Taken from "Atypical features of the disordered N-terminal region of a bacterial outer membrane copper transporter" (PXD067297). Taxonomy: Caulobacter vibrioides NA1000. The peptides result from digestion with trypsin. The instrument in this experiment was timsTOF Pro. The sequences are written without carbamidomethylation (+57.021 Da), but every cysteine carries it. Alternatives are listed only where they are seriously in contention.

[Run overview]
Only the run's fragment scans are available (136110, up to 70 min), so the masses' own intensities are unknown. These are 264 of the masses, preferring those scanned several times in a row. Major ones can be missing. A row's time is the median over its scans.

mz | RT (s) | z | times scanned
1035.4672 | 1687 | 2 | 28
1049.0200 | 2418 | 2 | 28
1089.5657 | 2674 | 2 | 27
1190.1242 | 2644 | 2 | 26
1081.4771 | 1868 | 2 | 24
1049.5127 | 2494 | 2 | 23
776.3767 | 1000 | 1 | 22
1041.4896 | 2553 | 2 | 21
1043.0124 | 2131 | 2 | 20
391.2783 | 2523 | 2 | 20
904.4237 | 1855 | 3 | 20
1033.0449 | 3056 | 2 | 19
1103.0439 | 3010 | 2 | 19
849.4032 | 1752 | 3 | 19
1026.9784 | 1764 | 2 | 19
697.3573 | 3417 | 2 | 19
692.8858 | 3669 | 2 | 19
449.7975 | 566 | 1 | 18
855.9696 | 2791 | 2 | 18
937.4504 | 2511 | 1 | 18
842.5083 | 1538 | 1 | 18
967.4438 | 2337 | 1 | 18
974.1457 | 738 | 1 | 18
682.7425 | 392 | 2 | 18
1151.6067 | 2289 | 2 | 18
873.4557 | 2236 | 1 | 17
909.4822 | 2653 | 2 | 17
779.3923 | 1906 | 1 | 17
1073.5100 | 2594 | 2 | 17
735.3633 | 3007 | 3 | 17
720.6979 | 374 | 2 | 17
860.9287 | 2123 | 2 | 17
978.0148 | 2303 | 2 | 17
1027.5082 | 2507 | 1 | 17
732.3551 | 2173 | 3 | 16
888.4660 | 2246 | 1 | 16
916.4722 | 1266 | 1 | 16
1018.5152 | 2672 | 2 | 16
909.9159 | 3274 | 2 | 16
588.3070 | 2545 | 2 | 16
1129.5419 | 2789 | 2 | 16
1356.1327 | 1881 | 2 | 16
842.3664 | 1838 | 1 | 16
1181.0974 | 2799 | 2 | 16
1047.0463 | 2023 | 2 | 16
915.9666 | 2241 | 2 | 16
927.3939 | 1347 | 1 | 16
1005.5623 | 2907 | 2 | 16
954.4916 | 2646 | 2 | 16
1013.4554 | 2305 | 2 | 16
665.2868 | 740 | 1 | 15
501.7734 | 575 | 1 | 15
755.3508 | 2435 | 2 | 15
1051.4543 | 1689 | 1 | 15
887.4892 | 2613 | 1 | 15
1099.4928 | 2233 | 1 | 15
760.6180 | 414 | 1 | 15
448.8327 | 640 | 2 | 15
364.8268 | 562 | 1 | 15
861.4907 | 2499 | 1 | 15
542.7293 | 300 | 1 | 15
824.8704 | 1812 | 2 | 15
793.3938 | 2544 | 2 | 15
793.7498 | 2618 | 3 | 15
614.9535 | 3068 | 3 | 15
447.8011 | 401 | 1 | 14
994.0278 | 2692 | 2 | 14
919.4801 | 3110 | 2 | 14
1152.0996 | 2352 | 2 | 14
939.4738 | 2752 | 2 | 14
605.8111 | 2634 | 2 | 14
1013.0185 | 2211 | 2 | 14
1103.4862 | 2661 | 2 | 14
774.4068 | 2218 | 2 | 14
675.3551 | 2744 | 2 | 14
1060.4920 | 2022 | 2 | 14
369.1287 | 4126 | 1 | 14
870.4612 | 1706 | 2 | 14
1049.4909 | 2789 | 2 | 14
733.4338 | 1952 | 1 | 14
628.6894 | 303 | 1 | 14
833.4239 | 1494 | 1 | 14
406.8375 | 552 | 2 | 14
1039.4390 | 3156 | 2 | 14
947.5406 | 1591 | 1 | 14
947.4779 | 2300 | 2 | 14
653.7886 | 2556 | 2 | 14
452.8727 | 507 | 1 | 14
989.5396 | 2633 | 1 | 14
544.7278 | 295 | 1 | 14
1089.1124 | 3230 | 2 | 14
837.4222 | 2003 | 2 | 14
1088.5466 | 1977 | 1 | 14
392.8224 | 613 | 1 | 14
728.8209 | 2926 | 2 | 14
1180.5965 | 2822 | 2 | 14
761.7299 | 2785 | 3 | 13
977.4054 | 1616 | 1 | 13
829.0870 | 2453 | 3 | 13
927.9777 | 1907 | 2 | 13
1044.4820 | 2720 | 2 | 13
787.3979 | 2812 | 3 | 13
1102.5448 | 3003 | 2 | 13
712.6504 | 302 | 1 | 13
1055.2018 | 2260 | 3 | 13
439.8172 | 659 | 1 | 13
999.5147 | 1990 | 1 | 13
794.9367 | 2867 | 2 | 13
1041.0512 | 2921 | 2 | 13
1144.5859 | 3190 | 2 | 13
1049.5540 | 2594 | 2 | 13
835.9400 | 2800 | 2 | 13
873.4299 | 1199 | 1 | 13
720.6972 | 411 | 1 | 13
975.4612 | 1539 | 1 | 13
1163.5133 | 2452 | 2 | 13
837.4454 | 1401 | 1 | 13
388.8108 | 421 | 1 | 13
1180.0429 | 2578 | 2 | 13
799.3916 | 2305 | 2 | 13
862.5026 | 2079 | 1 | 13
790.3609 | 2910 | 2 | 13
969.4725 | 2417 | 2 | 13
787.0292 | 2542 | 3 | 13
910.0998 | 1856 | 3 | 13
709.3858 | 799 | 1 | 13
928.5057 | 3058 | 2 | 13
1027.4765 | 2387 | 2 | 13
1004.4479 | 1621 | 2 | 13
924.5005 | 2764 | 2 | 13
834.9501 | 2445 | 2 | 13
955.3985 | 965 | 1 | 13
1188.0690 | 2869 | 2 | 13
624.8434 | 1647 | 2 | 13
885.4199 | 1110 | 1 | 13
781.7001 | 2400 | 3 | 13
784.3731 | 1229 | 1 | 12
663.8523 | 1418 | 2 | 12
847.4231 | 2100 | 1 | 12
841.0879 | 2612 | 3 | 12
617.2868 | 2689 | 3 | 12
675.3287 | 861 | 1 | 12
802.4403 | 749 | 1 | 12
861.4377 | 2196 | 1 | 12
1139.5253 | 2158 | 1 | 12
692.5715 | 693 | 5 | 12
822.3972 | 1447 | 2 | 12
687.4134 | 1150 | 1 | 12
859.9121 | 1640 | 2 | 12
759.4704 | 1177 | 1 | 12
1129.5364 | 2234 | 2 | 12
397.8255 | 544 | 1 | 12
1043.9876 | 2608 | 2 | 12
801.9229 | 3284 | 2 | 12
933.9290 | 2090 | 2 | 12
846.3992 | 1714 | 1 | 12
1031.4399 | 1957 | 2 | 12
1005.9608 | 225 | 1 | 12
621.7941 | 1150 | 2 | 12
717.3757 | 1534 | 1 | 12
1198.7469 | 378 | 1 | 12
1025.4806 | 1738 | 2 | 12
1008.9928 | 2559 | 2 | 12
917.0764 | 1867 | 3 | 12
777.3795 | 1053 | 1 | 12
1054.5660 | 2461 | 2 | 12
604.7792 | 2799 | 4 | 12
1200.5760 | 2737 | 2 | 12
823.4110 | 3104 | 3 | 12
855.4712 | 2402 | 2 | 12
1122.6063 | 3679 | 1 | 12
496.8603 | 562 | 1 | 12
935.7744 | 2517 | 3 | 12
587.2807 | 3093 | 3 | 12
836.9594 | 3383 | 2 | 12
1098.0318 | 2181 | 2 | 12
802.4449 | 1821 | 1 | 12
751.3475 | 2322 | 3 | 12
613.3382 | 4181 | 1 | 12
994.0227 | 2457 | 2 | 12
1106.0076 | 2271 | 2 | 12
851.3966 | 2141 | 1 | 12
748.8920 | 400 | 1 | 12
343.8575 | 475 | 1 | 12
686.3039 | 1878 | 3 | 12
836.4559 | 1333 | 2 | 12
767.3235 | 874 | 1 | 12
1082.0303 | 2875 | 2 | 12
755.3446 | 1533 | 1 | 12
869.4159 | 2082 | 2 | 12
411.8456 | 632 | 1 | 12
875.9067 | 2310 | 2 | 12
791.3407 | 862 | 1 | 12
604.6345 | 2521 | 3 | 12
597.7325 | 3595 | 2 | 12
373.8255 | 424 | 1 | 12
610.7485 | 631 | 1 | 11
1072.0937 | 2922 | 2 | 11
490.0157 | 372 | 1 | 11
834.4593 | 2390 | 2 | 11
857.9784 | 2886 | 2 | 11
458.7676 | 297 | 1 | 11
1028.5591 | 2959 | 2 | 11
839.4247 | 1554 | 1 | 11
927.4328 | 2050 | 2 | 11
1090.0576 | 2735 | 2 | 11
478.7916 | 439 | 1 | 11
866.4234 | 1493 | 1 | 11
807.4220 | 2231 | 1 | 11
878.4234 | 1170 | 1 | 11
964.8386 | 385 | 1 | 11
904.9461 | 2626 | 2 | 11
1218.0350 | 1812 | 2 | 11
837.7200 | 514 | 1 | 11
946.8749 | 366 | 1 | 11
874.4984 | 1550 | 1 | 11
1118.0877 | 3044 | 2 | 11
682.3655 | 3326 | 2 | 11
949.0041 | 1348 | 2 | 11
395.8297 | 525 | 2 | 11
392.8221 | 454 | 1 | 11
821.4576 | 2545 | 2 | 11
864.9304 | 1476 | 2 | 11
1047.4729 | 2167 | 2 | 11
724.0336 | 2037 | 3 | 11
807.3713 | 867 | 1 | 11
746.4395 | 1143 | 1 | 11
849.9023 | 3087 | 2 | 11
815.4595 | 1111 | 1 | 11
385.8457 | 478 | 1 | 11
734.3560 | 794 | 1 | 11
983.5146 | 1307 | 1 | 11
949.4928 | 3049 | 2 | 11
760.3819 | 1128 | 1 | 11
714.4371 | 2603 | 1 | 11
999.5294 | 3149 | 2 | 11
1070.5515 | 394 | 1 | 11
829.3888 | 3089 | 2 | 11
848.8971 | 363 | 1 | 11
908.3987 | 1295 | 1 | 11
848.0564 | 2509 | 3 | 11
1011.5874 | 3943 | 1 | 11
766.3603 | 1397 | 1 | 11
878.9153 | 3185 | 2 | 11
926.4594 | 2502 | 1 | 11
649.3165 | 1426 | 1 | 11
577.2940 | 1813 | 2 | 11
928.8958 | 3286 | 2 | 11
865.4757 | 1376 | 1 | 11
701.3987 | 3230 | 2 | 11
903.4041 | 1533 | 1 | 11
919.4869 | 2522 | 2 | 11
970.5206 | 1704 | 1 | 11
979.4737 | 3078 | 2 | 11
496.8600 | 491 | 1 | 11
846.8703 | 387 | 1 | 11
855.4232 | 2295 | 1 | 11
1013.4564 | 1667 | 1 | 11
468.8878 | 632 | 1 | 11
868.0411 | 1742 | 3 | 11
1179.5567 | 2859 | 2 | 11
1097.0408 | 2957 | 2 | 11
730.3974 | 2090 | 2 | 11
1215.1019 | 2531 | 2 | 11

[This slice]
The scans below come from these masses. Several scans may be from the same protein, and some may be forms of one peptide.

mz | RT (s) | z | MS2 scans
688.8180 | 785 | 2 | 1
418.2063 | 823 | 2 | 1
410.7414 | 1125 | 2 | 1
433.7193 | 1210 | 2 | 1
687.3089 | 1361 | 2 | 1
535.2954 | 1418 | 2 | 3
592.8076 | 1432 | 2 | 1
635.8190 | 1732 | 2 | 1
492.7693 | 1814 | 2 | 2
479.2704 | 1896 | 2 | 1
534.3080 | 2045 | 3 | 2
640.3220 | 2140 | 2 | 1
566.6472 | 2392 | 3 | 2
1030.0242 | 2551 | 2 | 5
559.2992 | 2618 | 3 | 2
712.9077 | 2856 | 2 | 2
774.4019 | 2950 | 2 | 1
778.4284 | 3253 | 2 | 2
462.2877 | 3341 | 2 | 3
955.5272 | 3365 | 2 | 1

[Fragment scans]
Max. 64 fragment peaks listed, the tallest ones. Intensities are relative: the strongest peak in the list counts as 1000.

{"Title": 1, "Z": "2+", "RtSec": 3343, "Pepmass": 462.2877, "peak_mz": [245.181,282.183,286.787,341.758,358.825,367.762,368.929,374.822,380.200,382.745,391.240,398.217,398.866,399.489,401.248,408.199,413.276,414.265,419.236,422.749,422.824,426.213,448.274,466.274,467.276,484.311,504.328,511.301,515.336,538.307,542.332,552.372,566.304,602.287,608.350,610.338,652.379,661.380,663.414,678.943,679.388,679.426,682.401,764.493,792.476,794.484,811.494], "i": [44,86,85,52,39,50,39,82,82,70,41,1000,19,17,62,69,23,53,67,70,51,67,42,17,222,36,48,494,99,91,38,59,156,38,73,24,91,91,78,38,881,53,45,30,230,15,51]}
Peptide call: LFHIPALL
Est. probability: 99%
Fragment annotation:
- y2, 245.181
- b3, 398.217
- y4, 413.276
- int HIPA, 419.236
- b4, 511.301
- b5, 608.350
- b6-H2O, 661.380
- y6, 663.414
- b6, 679.388
- b7, 792.476

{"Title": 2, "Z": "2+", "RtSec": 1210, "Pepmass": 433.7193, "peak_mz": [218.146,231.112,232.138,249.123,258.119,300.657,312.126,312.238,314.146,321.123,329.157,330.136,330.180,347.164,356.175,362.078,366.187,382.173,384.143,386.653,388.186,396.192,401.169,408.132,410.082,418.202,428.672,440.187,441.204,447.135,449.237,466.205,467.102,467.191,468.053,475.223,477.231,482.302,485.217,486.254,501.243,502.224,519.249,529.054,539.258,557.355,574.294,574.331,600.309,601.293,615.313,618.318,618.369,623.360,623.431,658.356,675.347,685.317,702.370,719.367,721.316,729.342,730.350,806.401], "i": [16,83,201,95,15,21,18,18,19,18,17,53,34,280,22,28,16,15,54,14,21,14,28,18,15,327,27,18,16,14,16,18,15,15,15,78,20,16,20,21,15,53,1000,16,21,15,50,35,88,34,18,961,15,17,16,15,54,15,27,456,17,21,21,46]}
Peptide call: FTLSADGR
Est. probability: 99%
Fragment annotation:
- b2-H2O, 231.112
- y2, 232.138
- b2, 249.123
- y6-H2O²⁺, 300.657
- y3-H2O, 329.157
- y3-NH3, 330.136
- y3, 347.164
- y4-NH3, 401.169
- y4, 418.202
- b4, 449.237
- y6-H2O, 600.309
- y6-NH3, 601.293
- y6, 618.318
- y7, 719.367

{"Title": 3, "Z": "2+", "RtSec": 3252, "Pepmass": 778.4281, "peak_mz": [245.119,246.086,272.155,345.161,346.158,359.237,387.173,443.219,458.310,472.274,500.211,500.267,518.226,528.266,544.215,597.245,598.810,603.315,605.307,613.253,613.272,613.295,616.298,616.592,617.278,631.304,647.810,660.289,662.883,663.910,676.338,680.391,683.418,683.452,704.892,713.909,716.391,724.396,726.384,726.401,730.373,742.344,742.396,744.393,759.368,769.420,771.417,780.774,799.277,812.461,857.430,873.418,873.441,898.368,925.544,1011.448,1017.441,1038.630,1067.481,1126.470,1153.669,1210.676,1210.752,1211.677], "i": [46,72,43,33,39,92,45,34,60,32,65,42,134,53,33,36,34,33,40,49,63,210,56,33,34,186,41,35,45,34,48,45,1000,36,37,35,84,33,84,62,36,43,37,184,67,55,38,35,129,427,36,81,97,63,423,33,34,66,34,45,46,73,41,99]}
Peptide call: MTIGDLLEPGAVALR
Est. probability: 99%
Fragment annotation:
- y3, 359.237
- y4, 458.310
- b5-H2O, 500.211
- b5, 518.226
- a6, 603.315
- b6-H2O, 613.295
- b6, 631.304
- y7, 683.418
- b7-H2O, 726.384
- b7, 744.393
- prec-H2O²⁺, 769.420
- y8, 812.461
- b8, 873.441
- y9, 925.544
- y10, 1038.630
- y11, 1153.669
- y12, 1210.676
- y12+i, 1211.677

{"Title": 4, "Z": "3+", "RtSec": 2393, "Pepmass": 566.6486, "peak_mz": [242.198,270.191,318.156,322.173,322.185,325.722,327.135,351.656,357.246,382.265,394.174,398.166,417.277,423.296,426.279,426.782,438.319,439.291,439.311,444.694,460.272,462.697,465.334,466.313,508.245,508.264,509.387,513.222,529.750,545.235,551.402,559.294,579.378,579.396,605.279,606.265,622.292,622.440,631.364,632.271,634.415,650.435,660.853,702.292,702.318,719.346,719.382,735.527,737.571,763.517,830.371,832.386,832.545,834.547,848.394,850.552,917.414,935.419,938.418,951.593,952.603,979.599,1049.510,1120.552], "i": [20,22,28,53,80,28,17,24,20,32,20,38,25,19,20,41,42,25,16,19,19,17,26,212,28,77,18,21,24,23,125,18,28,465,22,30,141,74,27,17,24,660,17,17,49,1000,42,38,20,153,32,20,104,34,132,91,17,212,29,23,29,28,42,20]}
Peptide call: RLPVIAISEPNADFR
Est. probability: 99%
Fragment annotation:
- a2, 242.198
- b2, 270.191
- y2, 322.185
- b6²⁺, 325.722
- b7²⁺, 382.265
- int PNAD, 398.166
- int LPVI, 423.296
- a4, 438.319
- b4, 466.313
- y4, 508.245
- int PNADF, 545.235
- a5, 551.402
- b5, 579.396
- y5, 622.292
- a6, 622.440
- b12²⁺, 631.364
- b6, 650.435
- y6-NH3, 702.318
- y6, 719.346
- a7, 735.527
- b7, 763.517
- y7-H2O, 830.371
- b8-H2O, 832.545
- y7, 848.394
- b8, 850.552
- y8-H2O, 917.414
- y8, 935.419
- a9, 951.593
- b9, 979.599

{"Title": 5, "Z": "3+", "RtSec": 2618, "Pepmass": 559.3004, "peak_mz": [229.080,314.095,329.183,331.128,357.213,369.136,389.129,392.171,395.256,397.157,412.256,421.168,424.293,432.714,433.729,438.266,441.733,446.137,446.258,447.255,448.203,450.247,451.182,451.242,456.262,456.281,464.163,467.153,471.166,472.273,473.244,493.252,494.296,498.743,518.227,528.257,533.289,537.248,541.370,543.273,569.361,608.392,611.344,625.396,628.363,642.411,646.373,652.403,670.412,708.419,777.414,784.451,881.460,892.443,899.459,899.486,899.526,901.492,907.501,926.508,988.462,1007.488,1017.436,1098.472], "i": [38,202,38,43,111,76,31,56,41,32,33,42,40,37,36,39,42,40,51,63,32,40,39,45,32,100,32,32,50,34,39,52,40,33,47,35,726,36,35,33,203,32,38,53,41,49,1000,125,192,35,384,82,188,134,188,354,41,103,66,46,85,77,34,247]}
Peptide call: KLDVITNDMLSDALK
Est. probability: 99%
Fragment annotation:
- int ITN, 329.183
- b3, 357.213
- b4-H2O, 438.266
- b8-NH3²⁺, 441.733
- y4, 446.258
- b8²⁺, 450.247
- b4, 456.281
- y5, 533.289
- a5, 541.370
- b5, 569.361
- y6-H2O, 628.363
- y6, 646.373
- b6-H2O, 652.403
- b6, 670.412
- y7, 777.414
- b7, 784.451
- b8-H2O, 881.460
- y8, 892.443
- b8, 899.486
- y9-H2O, 988.462

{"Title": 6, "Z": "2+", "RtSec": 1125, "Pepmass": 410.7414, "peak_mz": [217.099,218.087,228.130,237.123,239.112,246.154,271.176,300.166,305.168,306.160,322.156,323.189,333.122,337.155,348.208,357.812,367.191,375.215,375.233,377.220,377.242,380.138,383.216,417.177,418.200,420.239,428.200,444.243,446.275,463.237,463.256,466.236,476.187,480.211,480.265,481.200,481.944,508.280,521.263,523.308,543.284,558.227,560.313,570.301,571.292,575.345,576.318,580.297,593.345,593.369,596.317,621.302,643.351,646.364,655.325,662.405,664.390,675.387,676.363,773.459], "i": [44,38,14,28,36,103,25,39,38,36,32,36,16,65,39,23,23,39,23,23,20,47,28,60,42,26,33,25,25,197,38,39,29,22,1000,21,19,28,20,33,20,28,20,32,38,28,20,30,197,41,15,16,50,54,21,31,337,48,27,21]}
Peptide call: GVAIPHAR
Est. probability: 99%
Fragment annotation:
- b3, 228.130
- y2, 246.154
- y3, 383.216
- y4-NH3, 463.237
- y4, 480.265
- y5-NH3, 576.318
- y5, 593.345
- b7, 646.364
- y6, 664.390

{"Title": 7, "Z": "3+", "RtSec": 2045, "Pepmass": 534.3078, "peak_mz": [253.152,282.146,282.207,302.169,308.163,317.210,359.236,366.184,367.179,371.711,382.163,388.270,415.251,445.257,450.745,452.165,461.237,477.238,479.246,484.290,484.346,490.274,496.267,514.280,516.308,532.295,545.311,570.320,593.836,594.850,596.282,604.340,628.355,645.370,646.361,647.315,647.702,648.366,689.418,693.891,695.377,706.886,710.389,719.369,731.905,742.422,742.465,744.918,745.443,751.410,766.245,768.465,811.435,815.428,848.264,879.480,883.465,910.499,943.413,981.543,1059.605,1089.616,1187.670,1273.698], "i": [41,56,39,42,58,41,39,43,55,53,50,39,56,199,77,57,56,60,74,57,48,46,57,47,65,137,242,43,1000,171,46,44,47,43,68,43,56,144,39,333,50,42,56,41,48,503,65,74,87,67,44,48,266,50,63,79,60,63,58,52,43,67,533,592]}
Peptide call: LTLSPPLHPSQAALR
Est. probability: 99%
Fragment annotation:
- int SPP, 282.146
- int TLS, 302.169
- y3, 359.236
- y7²⁺, 371.711
- b4, 415.251
- int PPLH, 445.257
- y10²⁺, 545.311
- y11²⁺, 593.836
- y12-H2O²⁺, 628.355
- y6, 645.370
- b13-H2O²⁺, 648.366
- y13²⁺, 693.891
- y7, 742.422
- y8, 879.480
- y10, 1089.616
- y12, 1273.698

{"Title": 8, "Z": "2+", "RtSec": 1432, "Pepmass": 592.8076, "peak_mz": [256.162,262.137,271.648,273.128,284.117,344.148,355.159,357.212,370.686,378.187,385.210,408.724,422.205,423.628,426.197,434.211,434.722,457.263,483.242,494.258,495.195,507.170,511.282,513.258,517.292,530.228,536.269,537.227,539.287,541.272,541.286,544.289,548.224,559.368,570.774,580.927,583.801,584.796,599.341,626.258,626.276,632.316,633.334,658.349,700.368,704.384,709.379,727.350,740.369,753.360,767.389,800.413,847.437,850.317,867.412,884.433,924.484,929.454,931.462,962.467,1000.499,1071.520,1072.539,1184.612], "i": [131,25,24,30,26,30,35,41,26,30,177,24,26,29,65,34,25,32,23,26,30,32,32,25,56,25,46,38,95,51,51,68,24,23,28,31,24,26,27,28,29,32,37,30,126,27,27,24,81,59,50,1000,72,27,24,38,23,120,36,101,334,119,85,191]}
Peptide call: LAAEPADAALKD
Est. probability: 99%
Fragment annotation:
- b3, 256.162
- y2, 262.137
- int PADA, 355.159
- y3-H2O, 357.212
- b4, 385.210
- int PADAA, 426.197
- y5, 517.292
- y11²⁺, 536.269
- prec-H2O²⁺, 583.801
- y6, 632.316
- y8, 800.413
- y9, 929.454
- y10, 1000.499
- y11, 1071.520
- prec, 1184.612

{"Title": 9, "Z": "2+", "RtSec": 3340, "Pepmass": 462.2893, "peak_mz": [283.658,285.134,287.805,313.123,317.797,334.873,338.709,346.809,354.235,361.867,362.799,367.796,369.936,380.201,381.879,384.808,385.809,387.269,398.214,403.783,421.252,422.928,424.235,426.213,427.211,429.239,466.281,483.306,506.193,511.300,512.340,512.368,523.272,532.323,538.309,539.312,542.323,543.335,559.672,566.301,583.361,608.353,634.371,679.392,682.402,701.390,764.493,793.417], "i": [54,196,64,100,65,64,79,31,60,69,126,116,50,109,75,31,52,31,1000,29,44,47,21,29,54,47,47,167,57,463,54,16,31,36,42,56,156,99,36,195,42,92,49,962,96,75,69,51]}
The same precursor as scan 1 and at about the same time. The peaks in common include scan 1's b3, b4, b5 and b6.
Peptide call: LFHIPALL
Est. probability: 75%
Alternative assignments: anything else [25%]
Fragment annotation:
- int FH, 285.134
- b3-H2O, 380.201
- b3, 398.214
- a4, 483.306
- b4, 511.300
- b5, 608.353
- b6, 679.392

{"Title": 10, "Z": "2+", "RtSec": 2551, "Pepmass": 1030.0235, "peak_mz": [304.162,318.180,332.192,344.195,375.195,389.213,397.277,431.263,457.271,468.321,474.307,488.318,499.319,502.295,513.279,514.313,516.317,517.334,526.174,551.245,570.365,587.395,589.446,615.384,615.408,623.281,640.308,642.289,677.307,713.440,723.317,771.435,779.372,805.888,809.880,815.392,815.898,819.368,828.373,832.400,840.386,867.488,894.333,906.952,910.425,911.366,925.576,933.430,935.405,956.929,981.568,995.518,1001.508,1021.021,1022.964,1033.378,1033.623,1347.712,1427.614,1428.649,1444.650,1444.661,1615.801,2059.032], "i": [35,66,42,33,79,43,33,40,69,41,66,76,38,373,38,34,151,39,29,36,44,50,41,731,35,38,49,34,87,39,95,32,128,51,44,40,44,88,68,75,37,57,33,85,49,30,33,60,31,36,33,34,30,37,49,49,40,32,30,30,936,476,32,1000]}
Peptide call: VFALALPATNQNAACAAAER
Est. probability: 99%
Fragment annotation:
- y2, 304.162
- b3, 318.180
- y3, 375.195
- b4, 431.263
- a5, 474.307
- b5, 502.295
- b6, 615.384
- y6, 677.307
- y15²⁺, 779.372
- y16-H2O²⁺, 805.888
- y8, 819.368
- y18²⁺, 906.952
- y9, 933.430
- prec-H2O²⁺, 1021.021
- y14-NH3, 1427.614
- y14, 1444.661
- prec, 2059.032

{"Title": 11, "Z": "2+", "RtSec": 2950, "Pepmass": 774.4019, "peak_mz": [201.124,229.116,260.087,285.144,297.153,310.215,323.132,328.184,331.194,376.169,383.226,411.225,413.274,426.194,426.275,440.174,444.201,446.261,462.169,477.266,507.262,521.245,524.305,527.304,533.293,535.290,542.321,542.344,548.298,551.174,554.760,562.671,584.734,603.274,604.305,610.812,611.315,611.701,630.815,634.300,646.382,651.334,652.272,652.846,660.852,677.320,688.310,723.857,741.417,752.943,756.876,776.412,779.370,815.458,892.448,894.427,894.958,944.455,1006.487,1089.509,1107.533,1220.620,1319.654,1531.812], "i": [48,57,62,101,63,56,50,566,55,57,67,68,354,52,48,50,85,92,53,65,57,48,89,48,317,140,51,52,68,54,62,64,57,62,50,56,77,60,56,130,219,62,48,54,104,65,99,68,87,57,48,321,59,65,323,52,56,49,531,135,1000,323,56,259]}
Against scan 5, this peptide measures about 128.09 Da lighter. The peaks in common include that scan's y4, y5, y6 and y8. Shifted by that mass: scan 5's b3 to 229.116 (b2 here), b4 to 328.184 (b3 here), b6 to 542.321 (b5 here).
Peptide call: LDVITNDMLSDALK
Est. probability: 99%
Fragment annotation:
- a2, 201.124
- b2, 229.116
- b3, 328.184
- y4, 446.261
- b5-H2O, 524.305
- y5, 533.293
- b5, 542.321
- y11²⁺, 610.812
- y11²⁺+i, 611.315
- y6, 646.382
- y12-H2O²⁺, 651.334
- y8, 892.448
- y9, 1006.487
- y10-H2O, 1089.509
- y10, 1107.533
- y11, 1220.620

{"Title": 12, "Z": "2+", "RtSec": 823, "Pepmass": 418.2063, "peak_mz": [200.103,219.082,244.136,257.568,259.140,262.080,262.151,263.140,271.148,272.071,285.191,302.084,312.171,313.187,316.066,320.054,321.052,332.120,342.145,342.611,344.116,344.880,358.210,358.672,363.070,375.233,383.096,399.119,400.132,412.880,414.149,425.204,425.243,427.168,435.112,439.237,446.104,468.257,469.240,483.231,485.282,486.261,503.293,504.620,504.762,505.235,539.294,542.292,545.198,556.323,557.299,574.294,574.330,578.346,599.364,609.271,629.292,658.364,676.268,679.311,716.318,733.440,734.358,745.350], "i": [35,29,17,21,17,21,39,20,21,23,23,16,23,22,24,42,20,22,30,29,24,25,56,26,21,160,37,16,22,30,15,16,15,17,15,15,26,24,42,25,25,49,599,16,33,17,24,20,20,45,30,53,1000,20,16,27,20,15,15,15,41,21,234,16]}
Peptide call: TCAQISR
Est. probability: 99%
Fragment annotation:
- int AQ, 200.103
- y2-H2O, 244.136
- y2, 262.151
- int AQI, 313.187
- y3-NH3, 358.210
- y3, 375.233
- y4-H2O, 485.282
- y4-NH3, 486.261
- y4, 503.293
- y5-H2O, 556.323
- y5-NH3, 557.299
- y5, 574.330
- y6, 734.358

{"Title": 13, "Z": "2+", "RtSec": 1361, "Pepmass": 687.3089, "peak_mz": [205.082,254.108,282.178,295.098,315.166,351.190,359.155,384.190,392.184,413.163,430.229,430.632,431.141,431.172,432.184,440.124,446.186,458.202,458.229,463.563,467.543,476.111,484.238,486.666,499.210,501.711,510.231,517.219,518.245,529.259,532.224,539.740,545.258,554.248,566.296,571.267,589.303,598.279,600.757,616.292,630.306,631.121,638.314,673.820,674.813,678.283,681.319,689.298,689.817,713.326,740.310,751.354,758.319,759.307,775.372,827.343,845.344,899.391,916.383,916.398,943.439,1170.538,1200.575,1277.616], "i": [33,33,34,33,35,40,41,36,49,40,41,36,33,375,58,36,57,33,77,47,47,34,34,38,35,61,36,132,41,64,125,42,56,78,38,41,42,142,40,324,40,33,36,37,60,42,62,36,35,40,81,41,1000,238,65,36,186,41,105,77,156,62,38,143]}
Peptide call: GVSDVASPETPEGE
Est. probability: 99%
Fragment annotation:
- y2, 205.082
- b4, 359.155
- y4-H2O, 413.163
- a5, 430.229
- y4, 431.172
- b5, 458.229
- b6, 529.259
- y5, 532.224
- int PETPE, 554.248
- b7-H2O, 598.279
- b7, 616.292
- y7-H2O, 740.310
- y7, 758.319
- y8-H2O, 827.343
- y8, 845.344
- y9, 916.383
- b10, 943.439

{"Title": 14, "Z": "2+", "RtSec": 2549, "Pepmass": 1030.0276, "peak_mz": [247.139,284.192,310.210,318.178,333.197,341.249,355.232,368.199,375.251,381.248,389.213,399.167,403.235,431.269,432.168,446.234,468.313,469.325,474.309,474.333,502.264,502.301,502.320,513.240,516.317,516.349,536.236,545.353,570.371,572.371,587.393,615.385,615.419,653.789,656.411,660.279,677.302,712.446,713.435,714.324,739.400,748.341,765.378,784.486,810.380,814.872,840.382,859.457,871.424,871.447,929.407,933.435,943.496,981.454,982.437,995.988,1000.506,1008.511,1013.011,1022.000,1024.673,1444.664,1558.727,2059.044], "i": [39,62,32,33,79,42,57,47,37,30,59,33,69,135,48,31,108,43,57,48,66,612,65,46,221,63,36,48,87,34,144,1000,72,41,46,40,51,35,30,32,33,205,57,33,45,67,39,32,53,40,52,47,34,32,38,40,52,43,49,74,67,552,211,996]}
Same precursor as scan 10 and at about the same time. Shared peaks include that scan's b3, b4, b5, b6, y6, y9 and y14.
Peptide call: VFALALPATNQNAACAAAER
Est. probability: 90%
Fragment annotation:
- b3, 318.178
- int FALA, 403.235
- b4, 431.269
- y4, 446.234
- a5, 474.309
- b5, 502.301
- a6, 587.393
- b6, 615.385
- y6-NH3, 660.279
- y6, 677.302
- b7, 712.446
- y14-NH3²⁺, 714.324
- y7, 748.341
- y17²⁺, 871.447
- y9, 933.435
- y14, 1444.664
- prec, 2059.044

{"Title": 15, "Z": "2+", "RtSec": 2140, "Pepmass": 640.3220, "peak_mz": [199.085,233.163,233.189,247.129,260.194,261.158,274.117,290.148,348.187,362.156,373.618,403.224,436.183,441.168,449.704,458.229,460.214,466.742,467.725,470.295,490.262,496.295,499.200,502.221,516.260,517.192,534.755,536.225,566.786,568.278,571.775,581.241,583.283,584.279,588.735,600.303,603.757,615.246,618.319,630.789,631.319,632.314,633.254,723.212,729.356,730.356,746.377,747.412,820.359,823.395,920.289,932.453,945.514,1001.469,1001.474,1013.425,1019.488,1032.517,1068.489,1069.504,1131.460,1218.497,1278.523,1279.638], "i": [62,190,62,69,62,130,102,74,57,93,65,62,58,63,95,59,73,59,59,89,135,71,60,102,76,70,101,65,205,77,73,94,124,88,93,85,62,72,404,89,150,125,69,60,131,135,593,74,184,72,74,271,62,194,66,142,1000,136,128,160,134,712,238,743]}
Peptide call: FLSWQQSIDR
Est. probability: 99%
Fragment annotation:
- a2, 233.163
- b2, 261.158
- y2, 290.148
- b3, 348.187
- y3, 403.224
- y4, 490.262
- b4-H2O, 516.260
- y9²⁺, 566.786
- y5-H2O, 600.303
- y5, 618.319
- prec-H2O²⁺, 631.319
- y6-NH3, 729.356
- y6, 746.377
- y7, 932.453
- y8-H2O, 1001.474
- y8, 1019.488
- prec, 1279.638

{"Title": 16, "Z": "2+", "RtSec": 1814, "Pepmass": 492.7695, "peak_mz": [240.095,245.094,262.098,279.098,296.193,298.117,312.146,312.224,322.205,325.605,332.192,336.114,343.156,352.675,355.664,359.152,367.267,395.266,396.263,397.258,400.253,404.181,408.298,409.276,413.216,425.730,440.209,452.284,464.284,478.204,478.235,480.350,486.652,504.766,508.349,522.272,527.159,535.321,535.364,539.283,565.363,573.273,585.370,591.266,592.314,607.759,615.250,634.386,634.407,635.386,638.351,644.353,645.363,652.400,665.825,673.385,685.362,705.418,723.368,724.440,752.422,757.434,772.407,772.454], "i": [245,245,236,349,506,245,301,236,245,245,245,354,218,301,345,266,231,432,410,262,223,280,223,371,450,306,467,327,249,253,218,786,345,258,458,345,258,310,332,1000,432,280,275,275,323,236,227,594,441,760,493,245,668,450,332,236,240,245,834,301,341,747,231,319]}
Peptide call: VPVVLGSANE
Est. probability: 80%
Alternative assignments: anything else [20%]
Fragment annotation:
- y2, 262.098
- b3, 296.193
- a4, 367.267
- b4, 395.266
- a5, 480.350
- b5, 508.349
- b6, 565.363
- b7-H2O, 634.386
- b7, 652.400
- b8-H2O, 705.418

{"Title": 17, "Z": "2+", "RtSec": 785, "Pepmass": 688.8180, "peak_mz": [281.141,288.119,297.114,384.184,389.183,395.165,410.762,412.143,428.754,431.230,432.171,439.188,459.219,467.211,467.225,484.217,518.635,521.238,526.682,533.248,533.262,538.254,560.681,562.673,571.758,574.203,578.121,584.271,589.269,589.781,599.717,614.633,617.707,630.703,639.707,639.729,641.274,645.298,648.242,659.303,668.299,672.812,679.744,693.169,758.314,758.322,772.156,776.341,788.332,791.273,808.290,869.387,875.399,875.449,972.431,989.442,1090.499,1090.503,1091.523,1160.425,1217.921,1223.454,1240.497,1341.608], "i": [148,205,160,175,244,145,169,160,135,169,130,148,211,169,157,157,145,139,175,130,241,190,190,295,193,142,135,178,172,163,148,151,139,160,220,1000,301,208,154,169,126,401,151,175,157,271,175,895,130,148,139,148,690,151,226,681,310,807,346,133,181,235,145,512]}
Peptide call: AAGSTNVQDEEQK
Est. probability: 99%
Fragment annotation:
- b6-H2O, 484.217
- y4, 533.262
- b7-NH3, 584.271
- y10²⁺, 589.269
- y6-H2O, 758.322
- y6, 776.341
- y7, 875.399
- y8-NH3, 972.431
- y8, 989.442
- y9, 1090.499

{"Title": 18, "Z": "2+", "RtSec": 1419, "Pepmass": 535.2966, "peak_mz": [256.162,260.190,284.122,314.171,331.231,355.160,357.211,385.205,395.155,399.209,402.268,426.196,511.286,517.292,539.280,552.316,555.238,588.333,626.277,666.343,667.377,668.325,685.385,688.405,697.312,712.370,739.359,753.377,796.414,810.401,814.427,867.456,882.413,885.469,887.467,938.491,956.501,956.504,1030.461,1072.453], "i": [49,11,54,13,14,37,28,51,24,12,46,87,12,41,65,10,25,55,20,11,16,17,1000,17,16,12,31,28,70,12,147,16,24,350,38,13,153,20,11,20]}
Compared with scan 8, this peptide measures about 115.02 Da lighter. Recurring here: that scan's b3 and b4. Moved by the same mass: scan 8's y5 to 402.268 (y4 here), y6 to 517.292 (y5 here), y8 to 685.385 (y7 here), y9 to 814.427 (y8 here), y10 to 885.469 (y9 here).
Peptide call: LAAEPADAALK
Est. probability: 99%
Fragment annotation:
- b3, 256.162
- int PAD, 284.122
- y3, 331.231
- int PADA, 355.160
- a4, 357.211
- b4, 385.205
- y8-NH3²⁺, 399.209
- y4, 402.268
- int PADAA, 426.196
- y5, 517.292
- int PADAAL, 539.280
- y6, 588.333
- y7-H2O, 667.377
- b7, 668.325
- y7, 685.385
- b8, 739.359
- y8-H2O, 796.414
- b9, 810.401
- y8, 814.427
- y9-H2O, 867.456
- y9, 885.469
- y10-H2O, 938.491
- y10, 956.504

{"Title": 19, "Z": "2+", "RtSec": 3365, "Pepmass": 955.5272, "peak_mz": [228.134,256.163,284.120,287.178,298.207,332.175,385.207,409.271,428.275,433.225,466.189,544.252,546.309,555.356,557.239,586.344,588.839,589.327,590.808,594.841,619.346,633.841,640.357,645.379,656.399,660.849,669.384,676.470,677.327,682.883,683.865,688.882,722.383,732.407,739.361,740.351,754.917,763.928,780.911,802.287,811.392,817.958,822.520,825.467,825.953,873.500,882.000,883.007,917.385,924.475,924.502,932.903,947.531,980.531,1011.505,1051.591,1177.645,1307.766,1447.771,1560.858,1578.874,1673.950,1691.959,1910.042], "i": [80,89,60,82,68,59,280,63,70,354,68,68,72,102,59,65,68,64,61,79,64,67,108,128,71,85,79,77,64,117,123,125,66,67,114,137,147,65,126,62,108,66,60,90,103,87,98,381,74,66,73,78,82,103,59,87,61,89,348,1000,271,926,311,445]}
Compared with scan 18, the neutral mass is about 840.46 Da heavier. Recurring here: scan 18's b3, b4 and b8.
Peptide call: LAAEPADAALKDVVLTIAE
Est. probability: 99%
Fragment annotation:
- b3, 256.163
- b4, 385.207
- y4, 433.225
- y5, 546.309
- y11²⁺, 586.344
- y6, 645.379
- b14²⁺, 682.883
- b8, 739.361
- y15-NH3²⁺, 754.917
- b18-NH3²⁺, 873.500
- b18²⁺, 882.000
- b11, 1051.591
- b16-H2O, 1560.858
- b16, 1578.874
- b17-H2O, 1673.950
- b17, 1691.959
- prec, 1910.042

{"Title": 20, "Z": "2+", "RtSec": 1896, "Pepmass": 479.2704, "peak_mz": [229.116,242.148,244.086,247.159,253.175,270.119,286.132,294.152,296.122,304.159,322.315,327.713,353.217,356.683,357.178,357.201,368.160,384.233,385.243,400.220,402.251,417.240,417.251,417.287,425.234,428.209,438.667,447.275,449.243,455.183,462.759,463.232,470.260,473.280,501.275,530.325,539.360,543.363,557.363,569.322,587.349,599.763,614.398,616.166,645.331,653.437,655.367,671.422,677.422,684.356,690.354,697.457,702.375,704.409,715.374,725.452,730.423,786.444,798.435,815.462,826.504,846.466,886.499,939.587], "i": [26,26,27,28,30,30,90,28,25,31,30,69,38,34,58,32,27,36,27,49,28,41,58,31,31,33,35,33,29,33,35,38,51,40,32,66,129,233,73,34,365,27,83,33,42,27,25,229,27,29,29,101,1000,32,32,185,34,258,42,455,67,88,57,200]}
Peptide call: AALDGLIER
Est. probability: 99%
Fragment annotation:
- int LD, 229.116
- y2, 304.159
- int ALDG, 357.178
- y3-NH3, 400.220
- y3, 417.251
- b5, 428.209
- prec-H2O²⁺, 470.260
- y4, 530.325
- y5, 587.349
- y6-H2O, 684.356
- y6, 702.375
- y7-NH3, 798.435
- y7, 815.462
- y8, 886.499

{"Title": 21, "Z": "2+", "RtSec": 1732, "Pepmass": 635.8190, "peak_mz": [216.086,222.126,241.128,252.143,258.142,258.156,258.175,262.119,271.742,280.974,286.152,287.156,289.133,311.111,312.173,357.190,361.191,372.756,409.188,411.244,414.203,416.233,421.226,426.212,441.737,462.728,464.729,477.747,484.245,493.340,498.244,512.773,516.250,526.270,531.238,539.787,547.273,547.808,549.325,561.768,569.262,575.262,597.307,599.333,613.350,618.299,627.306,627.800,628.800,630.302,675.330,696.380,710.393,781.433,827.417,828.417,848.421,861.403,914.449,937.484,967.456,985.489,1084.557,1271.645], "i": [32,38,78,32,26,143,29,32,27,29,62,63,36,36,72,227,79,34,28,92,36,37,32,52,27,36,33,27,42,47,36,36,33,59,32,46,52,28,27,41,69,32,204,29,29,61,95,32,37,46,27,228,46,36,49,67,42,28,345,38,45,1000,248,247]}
Peptide call: WVASMVADVHR
Est. probability: 99%
Fragment annotation:
- int VAS, 258.142
- a2, 258.156
- b2, 286.152
- y2, 312.173
- b3, 357.190
- y3, 411.244
- y7²⁺, 414.203
- b4-H2O, 426.212
- y9-H2O²⁺, 484.245
- y4, 526.270
- b5, 575.262
- y5, 597.307
- prec-NH3²⁺, 627.306
- y6, 696.380
- y7, 827.417
- y8, 914.449
- y9-H2O, 967.456
- y9, 985.489
- y10, 1084.557

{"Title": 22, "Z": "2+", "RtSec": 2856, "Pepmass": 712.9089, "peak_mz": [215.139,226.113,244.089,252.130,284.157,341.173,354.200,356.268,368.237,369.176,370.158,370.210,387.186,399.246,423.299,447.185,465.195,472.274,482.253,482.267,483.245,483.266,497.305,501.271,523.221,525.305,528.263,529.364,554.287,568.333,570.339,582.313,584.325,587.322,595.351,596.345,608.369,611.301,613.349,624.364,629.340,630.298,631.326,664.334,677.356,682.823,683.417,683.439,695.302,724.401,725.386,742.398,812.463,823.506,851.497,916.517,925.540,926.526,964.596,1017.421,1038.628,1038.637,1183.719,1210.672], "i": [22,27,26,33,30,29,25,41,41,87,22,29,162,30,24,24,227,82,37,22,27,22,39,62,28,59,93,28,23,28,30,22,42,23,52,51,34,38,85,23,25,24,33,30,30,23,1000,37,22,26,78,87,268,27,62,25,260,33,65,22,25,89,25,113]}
Compared with scan 3, this peptide measures about 131.04 Da lighter. The peaks in common include that scan's y7, y8, y9, y10 and y12. Moved by the same mass: that scan's b5 to 387.186 (b4 here), b7 to 613.349 (b6 here), b8 to 742.398 (b7 here).
Peptide call: TIGDLLEPGAVALR
Est. probability: 90%
Fragment annotation:
- b2, 215.139
- b4-H2O, 369.176
- b4, 387.186
- b5-H2O, 482.267
- y11-H2O²⁺, 568.333
- b6-H2O, 595.351
- b6, 613.349
- y7, 683.417
- b7-H2O, 724.401
- b7, 742.398
- y8, 812.463
- y9, 925.540
- y10, 1038.628
- y12, 1210.672

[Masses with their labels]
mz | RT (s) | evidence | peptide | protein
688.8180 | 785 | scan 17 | AAGSTNVQDEEQK | fbp
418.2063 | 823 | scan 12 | TCAQISR | fbp
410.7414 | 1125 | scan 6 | GVAIPHAR | Nitrogen regulatory IIA protein (A0A0H3CDT8)
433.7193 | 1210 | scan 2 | FTLSADGR | fbp
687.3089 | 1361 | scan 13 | GVSDVASPETPEGE | popA
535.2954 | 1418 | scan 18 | LAAEPADAALK | fbp
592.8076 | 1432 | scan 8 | LAAEPADAALKD | fbp
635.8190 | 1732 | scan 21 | WVASMVADVHR | fbp
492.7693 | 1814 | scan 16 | VPVVLGSANE (uncertain) | fbp, if the peptide is right
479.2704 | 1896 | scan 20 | AALDGLIER | Nitrogen regulatory IIA protein (A0A0H3CDT8)
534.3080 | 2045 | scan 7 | LTLSPPLHPSQAALR | popA
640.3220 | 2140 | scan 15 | FLSWQQSIDR | sciP
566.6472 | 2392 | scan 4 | RLPVIAISEPNADFR | popA
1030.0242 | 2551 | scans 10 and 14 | VFALALPATNQNAACAAAER | popA
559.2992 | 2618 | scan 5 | KLDVITNDMLSDALK | fbp
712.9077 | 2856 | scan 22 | TIGDLLEPGAVALR | Nitrogen regulatory IIA protein (A0A0H3CDT8)
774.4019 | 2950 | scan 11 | LDVITNDMLSDALK | fbp
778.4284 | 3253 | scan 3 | MTIGDLLEPGAVALR | Nitrogen regulatory IIA protein (A0A0H3CDT8)
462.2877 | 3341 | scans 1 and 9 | LFHIPALL | popA
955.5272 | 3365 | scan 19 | LAAEPADAALKDVVLTIAE | fbp

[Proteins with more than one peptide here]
- Scans 1, 4, 7, 10, 13 and 14: 5 peptides of Cyclic di-GMP effector protein PopA (popA, A0A0H3C8I4). These scans cover residues 78-92, 98-112, 221-228, 245-258 and 369-388 of its 441 residues. Scan 9 may belong here too.
- Scans 2, 5, 8, 11, 12, 17, 18, 19 and 21: 9 peptides of Fructose-1,6-bisphosphatase class 1 (fbp, Q9A8G9). These scans cover residues 22-47, 60-87, 183-190 and 244-254 of its 336 residues. Scan 16 may belong here too.
- Scans 3, 6, 20 and 22: 4 peptides of Nitrogen regulatory IIA protein (CCNA_03710, A0A0H3CDT8). These scans cover residues 27-41, 68-76 and 87-94 of its 180 residues.